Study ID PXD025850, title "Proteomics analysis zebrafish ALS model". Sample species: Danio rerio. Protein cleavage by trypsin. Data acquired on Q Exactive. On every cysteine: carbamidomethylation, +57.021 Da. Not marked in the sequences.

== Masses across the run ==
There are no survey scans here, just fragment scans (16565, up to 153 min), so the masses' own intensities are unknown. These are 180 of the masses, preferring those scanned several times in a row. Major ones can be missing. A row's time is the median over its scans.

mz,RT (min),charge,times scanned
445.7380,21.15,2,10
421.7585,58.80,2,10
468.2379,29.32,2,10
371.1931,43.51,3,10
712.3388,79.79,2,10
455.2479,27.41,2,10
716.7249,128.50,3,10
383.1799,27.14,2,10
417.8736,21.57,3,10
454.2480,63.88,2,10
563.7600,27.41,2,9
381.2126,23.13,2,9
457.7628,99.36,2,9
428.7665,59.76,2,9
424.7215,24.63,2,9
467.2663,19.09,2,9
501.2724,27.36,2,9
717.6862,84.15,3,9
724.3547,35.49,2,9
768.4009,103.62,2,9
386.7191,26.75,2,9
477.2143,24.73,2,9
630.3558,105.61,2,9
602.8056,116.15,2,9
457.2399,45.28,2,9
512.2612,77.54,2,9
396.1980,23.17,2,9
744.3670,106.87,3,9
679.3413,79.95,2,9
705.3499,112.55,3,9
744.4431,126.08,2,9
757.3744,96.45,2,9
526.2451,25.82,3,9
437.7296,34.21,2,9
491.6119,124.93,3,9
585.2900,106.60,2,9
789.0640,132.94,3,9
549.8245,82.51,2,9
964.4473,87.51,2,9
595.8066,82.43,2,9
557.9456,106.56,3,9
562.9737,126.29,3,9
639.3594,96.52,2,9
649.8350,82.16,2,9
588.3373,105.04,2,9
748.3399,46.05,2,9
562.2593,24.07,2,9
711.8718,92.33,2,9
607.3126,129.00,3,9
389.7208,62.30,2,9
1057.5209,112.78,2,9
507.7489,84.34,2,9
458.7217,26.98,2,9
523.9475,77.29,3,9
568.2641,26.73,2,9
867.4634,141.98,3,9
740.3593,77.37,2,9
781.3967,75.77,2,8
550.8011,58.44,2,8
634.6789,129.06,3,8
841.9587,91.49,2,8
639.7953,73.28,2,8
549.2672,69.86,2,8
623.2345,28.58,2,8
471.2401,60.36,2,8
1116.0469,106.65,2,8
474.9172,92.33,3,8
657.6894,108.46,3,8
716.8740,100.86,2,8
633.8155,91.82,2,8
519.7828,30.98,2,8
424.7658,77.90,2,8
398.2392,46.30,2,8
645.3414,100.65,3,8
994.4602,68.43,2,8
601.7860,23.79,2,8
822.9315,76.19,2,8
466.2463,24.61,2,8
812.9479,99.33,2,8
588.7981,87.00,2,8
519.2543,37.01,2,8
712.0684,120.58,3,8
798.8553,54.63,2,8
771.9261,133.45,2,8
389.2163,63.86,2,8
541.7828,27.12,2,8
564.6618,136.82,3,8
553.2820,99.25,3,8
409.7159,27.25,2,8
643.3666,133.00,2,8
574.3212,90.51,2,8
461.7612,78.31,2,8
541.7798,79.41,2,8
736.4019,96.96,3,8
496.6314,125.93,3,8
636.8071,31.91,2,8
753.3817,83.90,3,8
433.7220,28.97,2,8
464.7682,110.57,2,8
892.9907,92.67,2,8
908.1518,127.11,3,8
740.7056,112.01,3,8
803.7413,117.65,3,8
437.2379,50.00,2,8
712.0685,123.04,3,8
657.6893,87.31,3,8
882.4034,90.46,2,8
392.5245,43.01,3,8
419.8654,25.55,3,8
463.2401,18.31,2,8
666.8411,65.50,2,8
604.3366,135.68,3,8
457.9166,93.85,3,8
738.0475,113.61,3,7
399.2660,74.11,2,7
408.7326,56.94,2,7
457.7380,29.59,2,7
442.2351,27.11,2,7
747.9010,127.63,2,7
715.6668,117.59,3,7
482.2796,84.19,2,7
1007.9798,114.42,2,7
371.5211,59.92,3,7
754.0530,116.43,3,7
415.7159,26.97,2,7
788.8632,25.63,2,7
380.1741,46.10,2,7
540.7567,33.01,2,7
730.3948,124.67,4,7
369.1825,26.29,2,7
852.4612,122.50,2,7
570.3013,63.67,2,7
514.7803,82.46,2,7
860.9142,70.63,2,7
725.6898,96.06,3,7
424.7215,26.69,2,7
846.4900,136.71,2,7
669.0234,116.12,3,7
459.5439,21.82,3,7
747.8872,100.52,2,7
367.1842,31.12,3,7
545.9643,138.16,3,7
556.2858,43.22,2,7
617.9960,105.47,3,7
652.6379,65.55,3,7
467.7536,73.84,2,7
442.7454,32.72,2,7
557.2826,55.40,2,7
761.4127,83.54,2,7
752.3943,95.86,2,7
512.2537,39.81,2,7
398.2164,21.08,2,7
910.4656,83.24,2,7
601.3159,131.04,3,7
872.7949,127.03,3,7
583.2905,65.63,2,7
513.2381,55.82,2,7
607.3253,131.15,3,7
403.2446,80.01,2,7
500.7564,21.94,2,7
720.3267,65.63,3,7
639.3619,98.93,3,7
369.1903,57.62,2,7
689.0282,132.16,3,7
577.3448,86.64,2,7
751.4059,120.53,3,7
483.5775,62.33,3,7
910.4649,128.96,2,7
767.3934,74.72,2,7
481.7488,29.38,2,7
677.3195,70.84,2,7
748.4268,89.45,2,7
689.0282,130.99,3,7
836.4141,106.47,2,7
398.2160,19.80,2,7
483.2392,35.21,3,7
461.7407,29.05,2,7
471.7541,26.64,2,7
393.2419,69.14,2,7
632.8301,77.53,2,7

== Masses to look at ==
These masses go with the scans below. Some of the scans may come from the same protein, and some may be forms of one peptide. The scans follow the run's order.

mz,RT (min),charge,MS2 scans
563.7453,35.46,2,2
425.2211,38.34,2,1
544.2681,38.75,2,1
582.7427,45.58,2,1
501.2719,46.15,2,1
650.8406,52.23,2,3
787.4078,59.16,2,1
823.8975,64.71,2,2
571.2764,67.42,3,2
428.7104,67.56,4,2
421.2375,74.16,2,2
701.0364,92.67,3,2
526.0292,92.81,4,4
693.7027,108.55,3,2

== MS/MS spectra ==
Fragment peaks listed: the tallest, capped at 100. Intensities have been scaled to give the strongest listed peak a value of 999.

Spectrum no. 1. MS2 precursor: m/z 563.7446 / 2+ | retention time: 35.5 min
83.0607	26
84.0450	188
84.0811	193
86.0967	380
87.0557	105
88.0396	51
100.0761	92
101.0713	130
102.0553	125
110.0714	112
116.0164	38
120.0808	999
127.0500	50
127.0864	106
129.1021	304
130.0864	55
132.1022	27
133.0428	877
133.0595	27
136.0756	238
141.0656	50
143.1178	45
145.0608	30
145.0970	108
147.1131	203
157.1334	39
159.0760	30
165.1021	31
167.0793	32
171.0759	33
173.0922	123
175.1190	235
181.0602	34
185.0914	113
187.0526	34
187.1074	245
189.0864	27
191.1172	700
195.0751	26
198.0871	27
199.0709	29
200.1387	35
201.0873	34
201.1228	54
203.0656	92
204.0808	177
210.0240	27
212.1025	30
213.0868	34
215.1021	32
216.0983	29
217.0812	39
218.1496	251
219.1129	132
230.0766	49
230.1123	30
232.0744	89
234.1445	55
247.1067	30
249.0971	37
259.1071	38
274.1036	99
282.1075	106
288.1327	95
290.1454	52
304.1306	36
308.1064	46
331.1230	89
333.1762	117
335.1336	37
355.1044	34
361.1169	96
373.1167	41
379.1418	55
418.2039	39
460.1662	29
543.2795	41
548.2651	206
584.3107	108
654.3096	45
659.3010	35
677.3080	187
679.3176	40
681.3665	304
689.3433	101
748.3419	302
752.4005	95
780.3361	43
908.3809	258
Ions assigned: E-H2O immonium 84.0450; K-NH3 immonium 84.0811; D immonium 88.0396; Q immonium 101.0713; E immonium 102.0553; F immonium 120.0808; y1-H2O 129.1021; y1-NH3 130.0864; C(cam) immonium 133.0428; y1 147.1131; a2 191.1172; y2-H2O 200.1387; y2-NH3 201.1228; y2 218.1496; b2 219.1129; internal SQD 331.1230; y3 333.1762; internal CAE 361.1169; b3 379.1418; internal ESQD 460.1662; y5 548.2651; y6-H2O 659.3010; y6 677.3080; y7 748.3419; y8 908.3809
First choice: AFCAESQDAK - firm
Source protein: S-arrestin (saga, Q6NUV2)
Likely also present: DPCAPPSQPR, 2+, precursor 562.76. Ions: y1 175.1190; b2 213.0868; b3 373.1167; y5 584.3107; y6 681.3665; y7 752.4005

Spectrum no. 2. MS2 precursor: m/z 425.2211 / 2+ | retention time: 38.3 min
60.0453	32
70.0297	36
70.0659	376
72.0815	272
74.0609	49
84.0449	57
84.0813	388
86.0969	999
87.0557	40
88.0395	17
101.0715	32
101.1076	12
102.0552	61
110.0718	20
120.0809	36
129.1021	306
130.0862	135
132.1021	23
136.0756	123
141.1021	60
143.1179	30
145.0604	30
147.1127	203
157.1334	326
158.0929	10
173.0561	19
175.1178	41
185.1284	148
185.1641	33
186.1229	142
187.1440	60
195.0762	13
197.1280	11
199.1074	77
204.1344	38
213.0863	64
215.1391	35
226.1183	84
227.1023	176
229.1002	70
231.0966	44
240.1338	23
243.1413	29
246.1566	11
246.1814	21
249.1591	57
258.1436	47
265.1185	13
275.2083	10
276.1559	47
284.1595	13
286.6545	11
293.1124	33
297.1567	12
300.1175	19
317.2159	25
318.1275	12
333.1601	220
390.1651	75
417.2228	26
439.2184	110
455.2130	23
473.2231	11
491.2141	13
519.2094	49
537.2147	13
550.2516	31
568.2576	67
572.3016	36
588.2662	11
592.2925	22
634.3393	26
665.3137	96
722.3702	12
Ions assigned: P immonium 70.0659; E-H2O immonium 84.0449; K-NH3 immonium 84.0813; L/I immonium 86.0969; K immonium 101.1076; E immonium 102.0552; y1-H2O 129.1021; y1-NH3 130.0862; Y immonium 136.0756; y1 147.1127; a2 157.1334; b2 185.1284; internal PE-CO 199.1074; internal PE 227.1023; y2-H2O 258.1436; internal EY-CO 265.1185; y2 276.1559; internal EY 293.1124; y5²⁺ 333.1601; internal PEY 390.1651; y3 439.2184; internal PEYE 519.2094; y4-H2O 550.2516; y4 568.2576; y5 665.3137
First choice: LAPEYEK - fair
Source protein: Protein disulfide-isomerase A4 (pdia4, Q1ECX9), if the peptide is right

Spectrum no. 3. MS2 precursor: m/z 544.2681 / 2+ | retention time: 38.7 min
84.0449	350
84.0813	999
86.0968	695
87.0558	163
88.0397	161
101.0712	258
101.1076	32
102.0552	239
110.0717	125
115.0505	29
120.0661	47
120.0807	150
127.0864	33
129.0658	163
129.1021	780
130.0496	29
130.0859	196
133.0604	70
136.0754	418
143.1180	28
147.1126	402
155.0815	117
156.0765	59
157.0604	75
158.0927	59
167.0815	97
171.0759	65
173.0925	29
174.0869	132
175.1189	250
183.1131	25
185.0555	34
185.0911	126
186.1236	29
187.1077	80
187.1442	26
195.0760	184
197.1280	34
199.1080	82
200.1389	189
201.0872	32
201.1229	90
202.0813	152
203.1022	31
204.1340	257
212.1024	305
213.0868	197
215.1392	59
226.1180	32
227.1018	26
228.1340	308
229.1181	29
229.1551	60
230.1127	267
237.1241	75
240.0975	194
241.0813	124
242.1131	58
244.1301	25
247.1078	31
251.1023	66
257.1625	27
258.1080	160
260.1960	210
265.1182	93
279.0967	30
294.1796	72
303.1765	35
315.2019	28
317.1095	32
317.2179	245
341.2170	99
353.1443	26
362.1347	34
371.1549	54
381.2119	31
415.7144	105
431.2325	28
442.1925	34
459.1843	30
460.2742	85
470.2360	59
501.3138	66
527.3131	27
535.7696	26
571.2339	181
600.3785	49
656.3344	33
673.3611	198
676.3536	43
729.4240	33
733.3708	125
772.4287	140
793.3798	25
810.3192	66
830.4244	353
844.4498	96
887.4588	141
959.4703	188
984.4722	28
Ions assigned: E-H2O immonium 84.0449; K-NH3 immonium 84.0813; L/I immonium 86.0968; a1 101.0712; K immonium 101.1076; E immonium 102.0552; y1-H2O 129.1021; y1-NH3 130.0859; y1 147.1126; a2 230.1127; b2-H2O 240.0975; b2-NH3 241.0813; internal PGS 242.1131; b2 258.1080; y2 260.1960; internal EPGS 371.1549; y8²⁺ 415.7144; internal PGSEA 442.1925; y4 460.2742; internal PGSEAE 571.2339; y6 676.3536; y7 733.3708; b8-H2O 810.3192; y8 830.4244; y9 959.4703
First choice: QEPGSEAEIK - firm
Source protein: Glutathione peroxidase (gpx4b, A0A8M1N743)
Likely also present: NSDVELQQR, 2+, precursor 544.77. Ions: y1 175.1189; b2 202.0813; y2 303.1765; b3 317.1095; y3 431.2325; y5 673.3611; y6 772.4287; y7 887.4588

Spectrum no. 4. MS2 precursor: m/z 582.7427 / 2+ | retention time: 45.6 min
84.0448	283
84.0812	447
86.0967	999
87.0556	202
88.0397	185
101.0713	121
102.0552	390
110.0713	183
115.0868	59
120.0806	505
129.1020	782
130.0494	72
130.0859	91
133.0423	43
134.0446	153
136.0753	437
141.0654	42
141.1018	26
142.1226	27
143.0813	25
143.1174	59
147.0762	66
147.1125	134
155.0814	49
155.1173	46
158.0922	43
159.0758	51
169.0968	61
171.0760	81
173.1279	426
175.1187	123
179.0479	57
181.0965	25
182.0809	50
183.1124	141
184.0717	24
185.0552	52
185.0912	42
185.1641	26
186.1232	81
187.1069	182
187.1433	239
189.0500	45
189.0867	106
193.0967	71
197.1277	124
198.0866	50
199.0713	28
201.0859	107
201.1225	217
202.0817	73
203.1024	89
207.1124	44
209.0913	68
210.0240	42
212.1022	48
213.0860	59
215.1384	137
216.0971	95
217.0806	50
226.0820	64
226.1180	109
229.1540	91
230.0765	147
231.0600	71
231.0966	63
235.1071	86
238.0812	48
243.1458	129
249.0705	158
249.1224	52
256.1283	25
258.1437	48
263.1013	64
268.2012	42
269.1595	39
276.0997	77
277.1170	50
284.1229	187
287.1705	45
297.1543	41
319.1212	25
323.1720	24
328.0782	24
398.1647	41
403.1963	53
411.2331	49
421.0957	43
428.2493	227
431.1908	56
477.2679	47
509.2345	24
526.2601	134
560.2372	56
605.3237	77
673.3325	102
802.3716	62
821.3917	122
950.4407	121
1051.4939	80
Ions assigned: E-H2O immonium 84.0448; K-NH3 immonium 84.0812; N immonium 87.0556; D immonium 88.0397; E immonium 102.0552; F immonium 120.0806; y1 134.0446; b2-NH3 226.1180; y2-H2O 231.0600; b2 243.1458; y2 249.0705; b3-NH3 323.1720; b4 411.2331; b5-NH3 509.2345; b5 526.2601; b6 673.3325; b7 802.3716
First choice: KNPADFENDD - good
Source protein: Cytochrome b-c1 complex subunit 8 (uqcrq, F1QEJ5)

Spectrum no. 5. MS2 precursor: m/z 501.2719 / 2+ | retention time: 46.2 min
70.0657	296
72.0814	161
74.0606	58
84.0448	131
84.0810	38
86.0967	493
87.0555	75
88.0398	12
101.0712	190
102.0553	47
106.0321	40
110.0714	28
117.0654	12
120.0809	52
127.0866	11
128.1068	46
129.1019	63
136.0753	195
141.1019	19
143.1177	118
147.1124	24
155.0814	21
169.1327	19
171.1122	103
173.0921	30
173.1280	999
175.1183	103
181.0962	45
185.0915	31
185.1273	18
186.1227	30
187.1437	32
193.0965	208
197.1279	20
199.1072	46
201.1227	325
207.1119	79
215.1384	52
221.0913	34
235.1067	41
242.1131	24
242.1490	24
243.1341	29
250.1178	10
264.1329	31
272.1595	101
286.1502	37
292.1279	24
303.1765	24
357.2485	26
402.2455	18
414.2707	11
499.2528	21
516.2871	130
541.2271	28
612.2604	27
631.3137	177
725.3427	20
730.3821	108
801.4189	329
Ions assigned: V immonium 72.0814; Q-NH3 immonium 84.0448; L/I immonium 86.0967; N immonium 87.0555; D immonium 88.0398; Q immonium 101.0712; internal AV-CO 143.1177; internal AV 171.1122; a2 173.1280; y1 175.1183; internal IA 185.1273; b2 201.1227; b3 272.1595; y2-NH3 286.1502; y2 303.1765; y3 402.2455; y4 516.2871; y5 631.3137; y6 730.3821; y7 801.4189
First choice: SIAVDNVQR - firm
Source protein: Tetraspanin (tspan7, B0VEQ2)

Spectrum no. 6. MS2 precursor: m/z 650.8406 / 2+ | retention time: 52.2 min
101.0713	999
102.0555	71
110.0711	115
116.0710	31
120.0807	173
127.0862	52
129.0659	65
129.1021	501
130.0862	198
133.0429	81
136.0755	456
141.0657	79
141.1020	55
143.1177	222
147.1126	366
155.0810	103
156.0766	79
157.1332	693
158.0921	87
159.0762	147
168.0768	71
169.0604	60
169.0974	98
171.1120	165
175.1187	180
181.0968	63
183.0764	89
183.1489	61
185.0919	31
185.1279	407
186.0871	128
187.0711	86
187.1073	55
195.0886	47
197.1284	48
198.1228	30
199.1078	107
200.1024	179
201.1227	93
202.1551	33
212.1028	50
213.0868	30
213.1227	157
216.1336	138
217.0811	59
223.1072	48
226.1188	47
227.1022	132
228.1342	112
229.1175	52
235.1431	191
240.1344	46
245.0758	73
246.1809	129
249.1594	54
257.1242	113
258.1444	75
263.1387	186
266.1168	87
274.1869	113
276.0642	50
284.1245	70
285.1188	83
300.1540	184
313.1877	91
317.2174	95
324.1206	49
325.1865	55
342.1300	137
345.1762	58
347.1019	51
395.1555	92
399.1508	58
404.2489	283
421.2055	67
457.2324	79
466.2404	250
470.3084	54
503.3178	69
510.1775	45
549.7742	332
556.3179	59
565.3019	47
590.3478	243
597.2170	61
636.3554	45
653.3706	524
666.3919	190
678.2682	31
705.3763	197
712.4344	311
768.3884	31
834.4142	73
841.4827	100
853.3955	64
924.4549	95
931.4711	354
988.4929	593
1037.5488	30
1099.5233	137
Ions assigned: Q immonium 101.0713; E immonium 102.0555; y1-H2O 129.1021; y1-NH3 130.0862; y1 147.1126; a2 157.1332; b2 185.1279; internal VSA-H2O 240.1344; y2 246.1809; internal AQG 257.1242; internal VSA 258.1444; internal GPE 284.1245; b3 313.1877; y3 317.2174; internal PED-H2O 324.1206; internal PED 342.1300; internal SVSA 345.1762; internal GPED 399.1508; y4 404.2489; y9-H2O²⁺ 457.2324; y9²⁺ 466.2404; y5 503.3178; y11-H2O²⁺ 549.7742; y6 590.3478; y7 705.3763; y8 834.4142; y9 931.4711; y10 988.4929; y11-NH3 1099.5233
First choice: LAQGPEDSVSAVK - firm
Source protein: Mitotic checkpoint protein BUB3 (bub3, U3JAH9)

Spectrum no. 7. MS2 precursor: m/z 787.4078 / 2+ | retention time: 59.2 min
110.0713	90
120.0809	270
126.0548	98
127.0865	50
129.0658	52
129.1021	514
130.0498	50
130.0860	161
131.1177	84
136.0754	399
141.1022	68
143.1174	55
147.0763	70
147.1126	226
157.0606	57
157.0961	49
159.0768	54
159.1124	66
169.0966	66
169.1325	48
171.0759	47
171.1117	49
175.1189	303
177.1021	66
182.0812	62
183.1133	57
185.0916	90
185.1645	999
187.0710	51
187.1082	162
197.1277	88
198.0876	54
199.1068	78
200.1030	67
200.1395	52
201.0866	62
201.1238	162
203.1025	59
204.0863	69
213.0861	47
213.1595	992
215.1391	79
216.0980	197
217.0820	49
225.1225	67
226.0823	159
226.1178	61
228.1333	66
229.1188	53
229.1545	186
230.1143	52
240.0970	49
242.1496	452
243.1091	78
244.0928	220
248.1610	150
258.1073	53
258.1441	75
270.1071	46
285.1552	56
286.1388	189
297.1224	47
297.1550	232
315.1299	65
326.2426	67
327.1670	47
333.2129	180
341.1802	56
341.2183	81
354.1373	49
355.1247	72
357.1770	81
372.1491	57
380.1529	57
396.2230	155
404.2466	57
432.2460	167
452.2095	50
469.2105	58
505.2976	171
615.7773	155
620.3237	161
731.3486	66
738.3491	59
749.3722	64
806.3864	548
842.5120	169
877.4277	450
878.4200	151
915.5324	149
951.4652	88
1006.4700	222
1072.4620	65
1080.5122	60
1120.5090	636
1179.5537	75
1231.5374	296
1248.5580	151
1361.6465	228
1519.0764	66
Ions assigned: internal AG 129.0658; y1-H2O 129.1021; y1-NH3 130.0860; y1 147.1126; internal AS 159.0768; internal SV-CO 159.1124; internal SV-H2O 169.0966; a2 185.1645; internal GE 187.0710; internal SV 187.1082; internal EA 201.0866; b2 213.1595; internal NE-CO 216.0980; internal DT 217.0820; internal NE-H2O 226.0823; y2-NH3 229.1545; internal EAG-H2O 240.0970; internal LQ 242.1496; internal QN 243.1091; internal NE 244.0928; internal EAG 258.1073; internal ASV 258.1441; internal NEA 315.1299; b3 326.2426; y3 333.2129; internal VLQ 341.2183; internal QNE-H2O 354.1373; internal QNE 372.1491; y4 404.2466; y5 505.2976; y12-H2O²⁺ 615.7773; y6 620.3237; y7-H2O 731.3486; y7 749.3722; y8 806.3864; y9 877.4277; y10 1006.4700; y11 1120.5090; y12-NH3 1231.5374; y12 1248.5580; y13 1361.6465
First choice: IVLQNEAGEDTASVK - firm
Source protein: Myosin-binding protein C, slow-type isoform X1 (mybpc1, A0AC58J6F6)

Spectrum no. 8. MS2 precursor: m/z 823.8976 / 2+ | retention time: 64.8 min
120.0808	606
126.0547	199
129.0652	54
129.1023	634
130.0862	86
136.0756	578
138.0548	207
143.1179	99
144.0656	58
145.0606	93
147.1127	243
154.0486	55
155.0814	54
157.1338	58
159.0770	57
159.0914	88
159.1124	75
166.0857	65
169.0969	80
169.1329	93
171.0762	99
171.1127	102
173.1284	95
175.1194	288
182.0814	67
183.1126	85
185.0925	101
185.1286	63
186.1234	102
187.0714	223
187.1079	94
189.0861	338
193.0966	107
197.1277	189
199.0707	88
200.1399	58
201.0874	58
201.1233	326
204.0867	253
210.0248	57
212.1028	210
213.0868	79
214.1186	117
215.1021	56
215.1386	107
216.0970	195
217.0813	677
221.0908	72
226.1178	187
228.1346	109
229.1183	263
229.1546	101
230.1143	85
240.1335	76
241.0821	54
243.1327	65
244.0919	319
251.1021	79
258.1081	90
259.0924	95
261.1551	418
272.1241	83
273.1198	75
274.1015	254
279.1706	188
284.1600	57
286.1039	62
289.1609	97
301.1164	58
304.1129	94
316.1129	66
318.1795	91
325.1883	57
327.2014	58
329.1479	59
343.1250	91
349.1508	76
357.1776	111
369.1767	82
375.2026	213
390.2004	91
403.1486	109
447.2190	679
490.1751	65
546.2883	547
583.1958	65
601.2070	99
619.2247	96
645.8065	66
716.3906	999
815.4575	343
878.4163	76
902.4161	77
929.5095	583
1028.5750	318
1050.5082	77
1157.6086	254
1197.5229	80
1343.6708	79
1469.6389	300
Ions assigned: y1-H2O 129.1023; y1-NH3 130.0862; y1 147.1127; y2-H2O 186.1234; y2-NH3 187.1079; a2 189.0861; b2-H2O 199.0707; b2 217.0813; internal GEG 244.0919; y3 261.1551; internal ESG 274.1015; b3-H2O 286.1039; b3 304.1129; internal GEE 316.1129; internal GIVG 327.2014; b4-H2O 343.1250; y4 390.2004; y5 447.2190; b5 490.1751; y6 546.2883; b6-H2O 601.2070; b6 619.2247; y8 716.3906; y9 815.4575; y10 929.5095; y11 1028.5750; y12 1157.6086; y14 1343.6708
First choice: SESGEEVNVGIVGEGGK - firm
Source protein: Protein disulfide-isomerase A4 (pdia4, Q1ECX9)

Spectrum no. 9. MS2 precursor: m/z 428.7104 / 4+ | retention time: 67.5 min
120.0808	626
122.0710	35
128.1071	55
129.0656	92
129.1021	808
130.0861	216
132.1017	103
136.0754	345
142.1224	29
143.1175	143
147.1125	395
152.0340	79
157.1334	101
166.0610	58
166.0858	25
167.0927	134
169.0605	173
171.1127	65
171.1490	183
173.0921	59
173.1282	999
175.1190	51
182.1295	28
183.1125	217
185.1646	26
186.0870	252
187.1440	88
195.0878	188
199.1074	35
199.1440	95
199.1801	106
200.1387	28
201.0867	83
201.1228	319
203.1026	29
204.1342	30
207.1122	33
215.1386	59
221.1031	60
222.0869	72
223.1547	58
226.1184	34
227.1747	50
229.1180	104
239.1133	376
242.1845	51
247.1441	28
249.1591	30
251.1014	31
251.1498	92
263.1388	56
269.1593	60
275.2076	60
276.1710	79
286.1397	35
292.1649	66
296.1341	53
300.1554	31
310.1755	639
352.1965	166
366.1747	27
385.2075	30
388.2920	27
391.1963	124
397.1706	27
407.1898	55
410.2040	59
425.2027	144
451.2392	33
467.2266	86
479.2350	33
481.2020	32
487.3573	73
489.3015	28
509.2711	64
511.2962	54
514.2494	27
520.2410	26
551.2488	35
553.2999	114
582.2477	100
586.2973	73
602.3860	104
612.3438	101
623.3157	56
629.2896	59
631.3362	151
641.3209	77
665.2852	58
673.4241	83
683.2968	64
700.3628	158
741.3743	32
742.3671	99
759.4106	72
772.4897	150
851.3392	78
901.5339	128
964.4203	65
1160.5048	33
Ions assigned: F immonium 120.0808; y1-H2O 129.1021; y1-NH3 130.0861; Y immonium 136.0754; y1 147.1125; a2 173.1282; b2-H2O 183.1125; b2 201.1228; y2-H2O 292.1649; y2 310.1755; internal LTH 352.1965; internal HLD 366.1747; internal FKD 391.1963; y3-H2O 407.1898; y3 425.2027; internal THLD 467.2266; internal HLDD 481.2020; internal EFKD 520.2410; y4 553.2999; y5 700.3628; y9 1160.5048
First choice: SLTHLDDTEFKDYK - firm
Source protein: Apolipoprotein A-Ib (apoa1b, A0A0R4IKF0)

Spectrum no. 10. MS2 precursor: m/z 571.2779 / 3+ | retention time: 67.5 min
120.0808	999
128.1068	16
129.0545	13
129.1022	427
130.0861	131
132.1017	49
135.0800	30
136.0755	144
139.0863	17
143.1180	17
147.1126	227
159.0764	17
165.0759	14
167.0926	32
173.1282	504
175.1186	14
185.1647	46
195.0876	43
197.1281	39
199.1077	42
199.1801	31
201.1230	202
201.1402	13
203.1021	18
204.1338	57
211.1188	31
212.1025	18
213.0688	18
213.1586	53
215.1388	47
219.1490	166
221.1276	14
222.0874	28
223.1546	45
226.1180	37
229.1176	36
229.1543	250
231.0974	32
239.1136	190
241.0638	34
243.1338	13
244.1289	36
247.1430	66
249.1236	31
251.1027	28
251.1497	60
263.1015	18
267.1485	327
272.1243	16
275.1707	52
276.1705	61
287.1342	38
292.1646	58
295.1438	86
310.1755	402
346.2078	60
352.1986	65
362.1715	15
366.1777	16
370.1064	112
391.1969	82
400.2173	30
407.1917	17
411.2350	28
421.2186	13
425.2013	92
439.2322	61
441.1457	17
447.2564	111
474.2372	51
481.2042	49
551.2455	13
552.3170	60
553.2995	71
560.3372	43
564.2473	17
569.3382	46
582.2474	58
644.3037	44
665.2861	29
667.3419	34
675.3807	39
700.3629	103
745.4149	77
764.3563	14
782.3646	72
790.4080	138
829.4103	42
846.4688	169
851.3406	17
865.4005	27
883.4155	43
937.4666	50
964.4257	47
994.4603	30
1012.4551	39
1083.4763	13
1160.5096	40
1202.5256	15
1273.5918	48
The same neutral mass as scan 9, in a different charge state and at about the same time. The peaks in common include that scan's b2, y1, y2, y3, y4, y5 and y9.
Ions assigned: F immonium 120.0808; y1-H2O 129.1022; y1-NH3 130.0861; Y immonium 136.0755; y1 147.1126; a2 173.1282; internal LT-H2O 197.1281; b2 201.1230; internal TE-CO 203.1021; internal TH-CO 211.1188; internal LT 215.1388; internal HL-CO 223.1546; internal LD 229.1176; internal TE 231.0974; internal TH 239.1136; internal KD 244.1289; internal HL 251.1497; internal FK 276.1705; y2-H2O 292.1646; y2 310.1755; internal LTH 352.1986; internal HLD 366.1777; internal FKD 391.1969; y3-H2O 407.1917; a4 411.2350; b4-H2O 421.2186; y3 425.2013; b4 439.2322; internal HLDD 481.2042; b5 552.3170; y4 553.2995; b11²⁺ 644.3037; b6 667.3419; y5 700.3629; b7-H2O 764.3563; b7 782.3646; y6 829.4103; b8-H2O 865.4005; b8 883.4155; b9-H2O 994.4603; b9 1012.4551; y9 1160.5096; y10 1273.5918
First choice: SLTHLDDTEFKDYK - firm
Source protein: Apolipoprotein A-Ib (apoa1b, A0A0R4IKF0)
Likely also present: FFTGQITAAGK, 2+, precursor 570.81. Ions: y2 204.1338; y3 275.1707; b2 295.1438; y4 346.2078; y5 447.2564; y6 560.3372; y8 745.4149; y9 846.4688

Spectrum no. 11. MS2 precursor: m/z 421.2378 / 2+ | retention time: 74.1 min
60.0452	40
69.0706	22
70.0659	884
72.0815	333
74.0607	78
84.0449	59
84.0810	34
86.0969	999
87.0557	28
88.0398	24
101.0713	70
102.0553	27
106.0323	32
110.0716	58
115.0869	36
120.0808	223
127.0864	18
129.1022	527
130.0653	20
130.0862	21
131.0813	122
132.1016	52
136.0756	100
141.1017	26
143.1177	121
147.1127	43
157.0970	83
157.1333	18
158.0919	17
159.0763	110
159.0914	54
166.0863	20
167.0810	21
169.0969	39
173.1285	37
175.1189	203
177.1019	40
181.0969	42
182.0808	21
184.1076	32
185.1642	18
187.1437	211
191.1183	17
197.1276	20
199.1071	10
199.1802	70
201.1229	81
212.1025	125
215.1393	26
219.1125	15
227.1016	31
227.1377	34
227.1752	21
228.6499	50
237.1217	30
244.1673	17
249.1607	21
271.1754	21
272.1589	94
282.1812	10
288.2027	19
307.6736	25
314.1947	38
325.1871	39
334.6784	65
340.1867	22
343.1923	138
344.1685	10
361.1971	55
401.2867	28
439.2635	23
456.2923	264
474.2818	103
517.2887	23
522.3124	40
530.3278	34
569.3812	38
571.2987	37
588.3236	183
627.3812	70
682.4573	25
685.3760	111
Ions assigned: P immonium 70.0659; V immonium 72.0815; L/I immonium 86.0969; N immonium 87.0557; a2 129.1022; b2 157.0970; y1-NH3 158.0919; W immonium 159.0914; y1 175.1189; internal PN-CO 184.1076; internal VP 197.1276; internal PN 212.1025; internal PNL 325.1871; y5-NH3²⁺ 334.6784; y5²⁺ 343.1923; y2-NH3 344.1685; y2 361.1971; y3 474.2818; y4-NH3 571.2987; y4 588.3236; y5 685.3760
First choice: GVPNLWR - good
Source protein: Cytochrome b-c1 complex subunit 8 (uqcrq, F1QEJ5)

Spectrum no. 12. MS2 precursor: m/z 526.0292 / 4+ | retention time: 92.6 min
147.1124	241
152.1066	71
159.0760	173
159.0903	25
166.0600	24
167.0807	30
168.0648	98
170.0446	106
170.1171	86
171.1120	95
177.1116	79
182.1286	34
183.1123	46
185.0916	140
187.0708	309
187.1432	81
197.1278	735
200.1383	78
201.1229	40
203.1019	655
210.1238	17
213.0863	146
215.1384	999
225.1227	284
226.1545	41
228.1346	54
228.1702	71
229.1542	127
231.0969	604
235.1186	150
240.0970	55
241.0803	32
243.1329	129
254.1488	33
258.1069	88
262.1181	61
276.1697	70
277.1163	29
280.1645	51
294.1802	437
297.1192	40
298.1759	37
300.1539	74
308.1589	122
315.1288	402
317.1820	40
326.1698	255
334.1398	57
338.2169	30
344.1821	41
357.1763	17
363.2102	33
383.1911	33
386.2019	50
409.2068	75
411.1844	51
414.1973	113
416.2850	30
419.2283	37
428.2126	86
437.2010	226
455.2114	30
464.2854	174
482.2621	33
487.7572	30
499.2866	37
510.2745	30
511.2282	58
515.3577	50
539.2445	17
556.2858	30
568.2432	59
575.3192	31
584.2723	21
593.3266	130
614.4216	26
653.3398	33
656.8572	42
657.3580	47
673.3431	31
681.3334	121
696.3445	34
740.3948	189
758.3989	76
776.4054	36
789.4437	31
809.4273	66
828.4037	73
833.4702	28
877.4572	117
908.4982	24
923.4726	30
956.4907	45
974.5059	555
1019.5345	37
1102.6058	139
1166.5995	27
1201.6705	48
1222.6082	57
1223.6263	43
Ions assigned: y1 147.1124; a2 215.1384; b2-H2O 225.1227; b2 243.1329; y2-H2O 276.1697; y2 294.1802; internal GEQ-H2O 297.1192; internal ELG 300.1539; internal GEQ 315.1288; b3-H2O 326.1698; internal FEG 334.1398; b3 344.1821; internal EQV 357.1763; internal KPH 363.2102; internal GEQV 414.1973; internal LGEQ 428.2126; b4-H2O 455.2114; y4 464.2854; y8²⁺ 487.7572; internal PHFE 511.2282; y5-H2O 575.3192; y5 593.3266; y11-NH3²⁺ 656.8572; y11-NH3²⁺ 13C 657.3580; internal PHFEGI 681.3334; y6 740.3948; y13²⁺ 758.3989; y7 877.4572; y8-H2O 956.4907; y8 974.5059; y9 1102.6058; y10 1201.6705
First choice: ELTELGEQVKPHFEGIFK - firm
Source protein: Apolipoprotein A-Ib (apoa1b, A0A0R4IKF0)

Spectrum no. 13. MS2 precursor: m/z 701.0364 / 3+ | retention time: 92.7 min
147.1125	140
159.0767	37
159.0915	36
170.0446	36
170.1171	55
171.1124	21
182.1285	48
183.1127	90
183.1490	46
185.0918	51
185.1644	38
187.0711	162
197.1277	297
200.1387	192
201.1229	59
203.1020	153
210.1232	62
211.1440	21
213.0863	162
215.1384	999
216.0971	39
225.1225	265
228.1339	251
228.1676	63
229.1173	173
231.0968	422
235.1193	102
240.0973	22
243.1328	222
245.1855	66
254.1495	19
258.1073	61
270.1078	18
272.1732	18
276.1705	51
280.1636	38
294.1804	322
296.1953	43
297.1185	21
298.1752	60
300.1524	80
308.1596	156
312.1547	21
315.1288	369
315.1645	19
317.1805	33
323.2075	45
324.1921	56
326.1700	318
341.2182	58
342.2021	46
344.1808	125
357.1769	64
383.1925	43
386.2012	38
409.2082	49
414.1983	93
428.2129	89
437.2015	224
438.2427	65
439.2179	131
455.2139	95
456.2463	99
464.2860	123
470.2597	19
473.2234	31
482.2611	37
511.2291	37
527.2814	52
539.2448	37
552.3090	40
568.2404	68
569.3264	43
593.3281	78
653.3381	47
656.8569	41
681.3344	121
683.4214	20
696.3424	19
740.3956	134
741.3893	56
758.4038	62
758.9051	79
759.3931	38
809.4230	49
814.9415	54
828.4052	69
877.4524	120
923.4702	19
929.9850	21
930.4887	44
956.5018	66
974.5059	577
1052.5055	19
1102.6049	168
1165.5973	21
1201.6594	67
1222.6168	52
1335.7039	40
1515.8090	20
Same neutral mass as scan 12, at another charge and at about the same time. Shared peaks include that scan's y4, y5, y6, y7, y8, y9, y10 and y13²⁺.
Ions assigned: y1 147.1125; internal GE-CO 159.0767; internal LG 171.1124; internal GE 187.0711; internal QV-CO 200.1387; internal TE-CO 203.1020; internal TE-H2O 213.0863; a2 215.1384; b2-H2O 225.1225; internal QV 228.1339; internal TE 231.0968; internal PH 235.1193; internal EQ-H2O 240.0973; b2 243.1328; internal EQ 258.1073; y2-H2O 276.1705; y2 294.1804; internal GEQ-H2O 297.1185; internal ELG 300.1524; internal GEQ 315.1288; b3-H2O 326.1700; b3 344.1808; internal EQV 357.1769; internal GEQV 414.1983; internal LGEQ 428.2129; b4-H2O 455.2139; y4 464.2860; b4 473.2234; internal PHFE 511.2291; y5 593.3281; y11-NH3²⁺ 656.8569; internal PHFEGI 681.3344; y6 740.3956; y13²⁺ 758.4038; y13²⁺ 13C 758.9051; y14²⁺ 814.9415; y7 877.4524; y16²⁺ 929.9850; y16²⁺ 13C 930.4887; y8-H2O 956.5018; y8 974.5059; y9 1102.6049; y10 1201.6594
First choice: ELTELGEQVKPHFEGIFK - firm
Source protein: Apolipoprotein A-Ib (apoa1b, A0A0R4IKF0)

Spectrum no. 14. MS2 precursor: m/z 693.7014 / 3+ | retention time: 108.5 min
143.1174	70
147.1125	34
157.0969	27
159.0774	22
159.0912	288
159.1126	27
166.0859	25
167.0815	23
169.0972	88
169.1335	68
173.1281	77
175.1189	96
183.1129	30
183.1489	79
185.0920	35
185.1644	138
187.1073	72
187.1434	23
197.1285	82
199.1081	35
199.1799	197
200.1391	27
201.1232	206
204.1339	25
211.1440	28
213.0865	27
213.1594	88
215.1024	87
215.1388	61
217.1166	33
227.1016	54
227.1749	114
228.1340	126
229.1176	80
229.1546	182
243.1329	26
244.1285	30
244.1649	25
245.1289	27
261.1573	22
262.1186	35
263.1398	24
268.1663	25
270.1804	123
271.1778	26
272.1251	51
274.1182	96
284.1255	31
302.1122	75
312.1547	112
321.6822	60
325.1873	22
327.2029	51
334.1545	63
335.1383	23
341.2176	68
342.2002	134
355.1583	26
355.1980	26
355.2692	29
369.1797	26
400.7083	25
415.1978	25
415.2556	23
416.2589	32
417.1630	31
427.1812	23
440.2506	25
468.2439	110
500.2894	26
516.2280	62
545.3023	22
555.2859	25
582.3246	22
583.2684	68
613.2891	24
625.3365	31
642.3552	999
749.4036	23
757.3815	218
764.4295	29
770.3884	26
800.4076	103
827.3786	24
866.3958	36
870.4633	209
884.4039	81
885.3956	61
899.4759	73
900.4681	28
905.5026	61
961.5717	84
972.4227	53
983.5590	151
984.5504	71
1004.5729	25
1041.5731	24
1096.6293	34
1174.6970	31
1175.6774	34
Ions assigned: y1 175.1189; a2 187.1073; b2 215.1024; internal GVI 270.1804; y2-NH3 271.1778; internal VDG 272.1251; b3-H2O 284.1255; internal VDP 312.1547; y5²⁺ 321.6822; internal LID 342.2002; internal PEQ 355.1583; y3 416.2589; internal DSVD 417.1630; internal DPVD 427.1812; internal PEQL 468.2439; b5 516.2280; y4 545.3023; b6 613.2891; y5-NH3 625.3365; y5 642.3552; y6 757.3815; b8 827.3786; b9-H2O 866.3958; y7 870.4633; b9 884.4039; y8 983.5590; y9 1096.6293
First choice: VDSVDPVDGVILIDPEQLR - firm
Source protein: S-arrestin (saga, Q6NUV2)

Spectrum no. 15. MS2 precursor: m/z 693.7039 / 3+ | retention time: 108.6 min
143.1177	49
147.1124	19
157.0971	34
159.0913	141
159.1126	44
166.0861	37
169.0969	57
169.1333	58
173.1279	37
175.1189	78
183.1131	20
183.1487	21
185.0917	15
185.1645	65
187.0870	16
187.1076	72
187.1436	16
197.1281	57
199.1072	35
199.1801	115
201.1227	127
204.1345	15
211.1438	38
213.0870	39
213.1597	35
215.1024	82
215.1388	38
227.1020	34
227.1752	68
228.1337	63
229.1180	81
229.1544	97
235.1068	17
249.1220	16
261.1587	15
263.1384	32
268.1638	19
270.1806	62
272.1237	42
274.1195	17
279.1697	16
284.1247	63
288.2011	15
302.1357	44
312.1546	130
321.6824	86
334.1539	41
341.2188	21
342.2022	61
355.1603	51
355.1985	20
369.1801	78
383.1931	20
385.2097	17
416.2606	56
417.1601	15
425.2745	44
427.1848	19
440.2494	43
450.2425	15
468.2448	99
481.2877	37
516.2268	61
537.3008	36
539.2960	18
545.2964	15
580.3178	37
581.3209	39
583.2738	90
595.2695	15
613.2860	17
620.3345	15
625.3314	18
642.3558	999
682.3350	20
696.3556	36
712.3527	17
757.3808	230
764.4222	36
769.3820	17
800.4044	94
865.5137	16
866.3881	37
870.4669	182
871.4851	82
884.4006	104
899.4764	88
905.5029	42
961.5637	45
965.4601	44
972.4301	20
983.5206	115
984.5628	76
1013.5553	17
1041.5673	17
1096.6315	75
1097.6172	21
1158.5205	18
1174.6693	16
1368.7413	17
Same precursor as scan 14 and at about the same time. Shared peaks include that scan's y1, y3, y4, y5, y5²⁺, y6, y7 and y9.
Ions assigned: internal GV 157.0971; internal PV-CO 169.1333; y1 175.1189; internal DP-CO 185.0917; internal VI-CO 185.1645; a2 187.1076; internal PV 197.1281; internal PE-CO 199.1072; internal IL-CO 199.1801; internal ID-CO 201.1227; internal DP 213.0870; internal VI 213.1597; b2 215.1024; internal PE 227.1020; internal IL 227.1752; internal ID 229.1180; internal GVI 270.1806; internal VDG 272.1237; b3-H2O 284.1247; y2 288.2011; b3 302.1357; internal VDP 312.1546; y5²⁺ 321.6824; internal LID 342.2022; internal PEQ 355.1603; b4-H2O 383.1931; internal DGVI 385.2097; y3 416.2606; internal DSVD 417.1601; internal DPVD 427.1848; internal PEQL 468.2448; b5 516.2268; y4 545.2964; b6-H2O 595.2695; b6 613.2860; y5-NH3 625.3314; y5 642.3558; b7 712.3527; y6 757.3808; b9-H2O 866.3881; y7 870.4669; b9 884.4006; b10-H2O 965.4601; y9 1096.6315
First choice: VDSVDPVDGVILIDPEQLR - firm
Source protein: S-arrestin (saga, Q6NUV2)

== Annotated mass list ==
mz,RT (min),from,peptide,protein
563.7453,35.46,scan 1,AFCAESQDAK,saga
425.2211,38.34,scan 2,LAPEYEK (uncertain),"pdia4, if the peptide is right"
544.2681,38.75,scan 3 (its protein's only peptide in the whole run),QEPGSEAEIK,gpx4b (rests on one peptide)
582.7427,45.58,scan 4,KNPADFENDD,uqcrq
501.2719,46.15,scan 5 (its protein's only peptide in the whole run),SIAVDNVQR,tspan7 (rests on one peptide)
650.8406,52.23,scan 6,LAQGPEDSVSAVK,bub3
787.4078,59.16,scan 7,IVLQNEAGEDTASVK,mybpc1
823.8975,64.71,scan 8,SESGEEVNVGIVGEGGK,pdia4
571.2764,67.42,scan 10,SLTHLDDTEFKDYK,apoa1b
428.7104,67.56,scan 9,SLTHLDDTEFKDYK,apoa1b
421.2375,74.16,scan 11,GVPNLWR,uqcrq
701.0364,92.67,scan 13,ELTELGEQVKPHFEGIFK,apoa1b
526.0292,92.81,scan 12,ELTELGEQVKPHFEGIFK,apoa1b
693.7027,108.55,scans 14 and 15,VDSVDPVDGVILIDPEQLR,saga

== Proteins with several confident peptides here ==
- Scans 1, 14 and 15: 2 peptides of S-arrestin (saga, Q6NUV2). These scans cover residues 30-48 and 149-158 of its 392 residues.
- Scans 4 and 11: 2 peptides of Cytochrome b-c1 complex subunit 8 (uqcrq, F1QEJ5). These scans cover residues 34-40 and 73-82 of its 82 residues.
- Scans 9, 10, 12 and 13: 2 peptides of Apolipoprotein A-Ib (apoa1b, A0A0R4IKF0). These scans cover residues 50-63 and 231-248 of its 257 residues.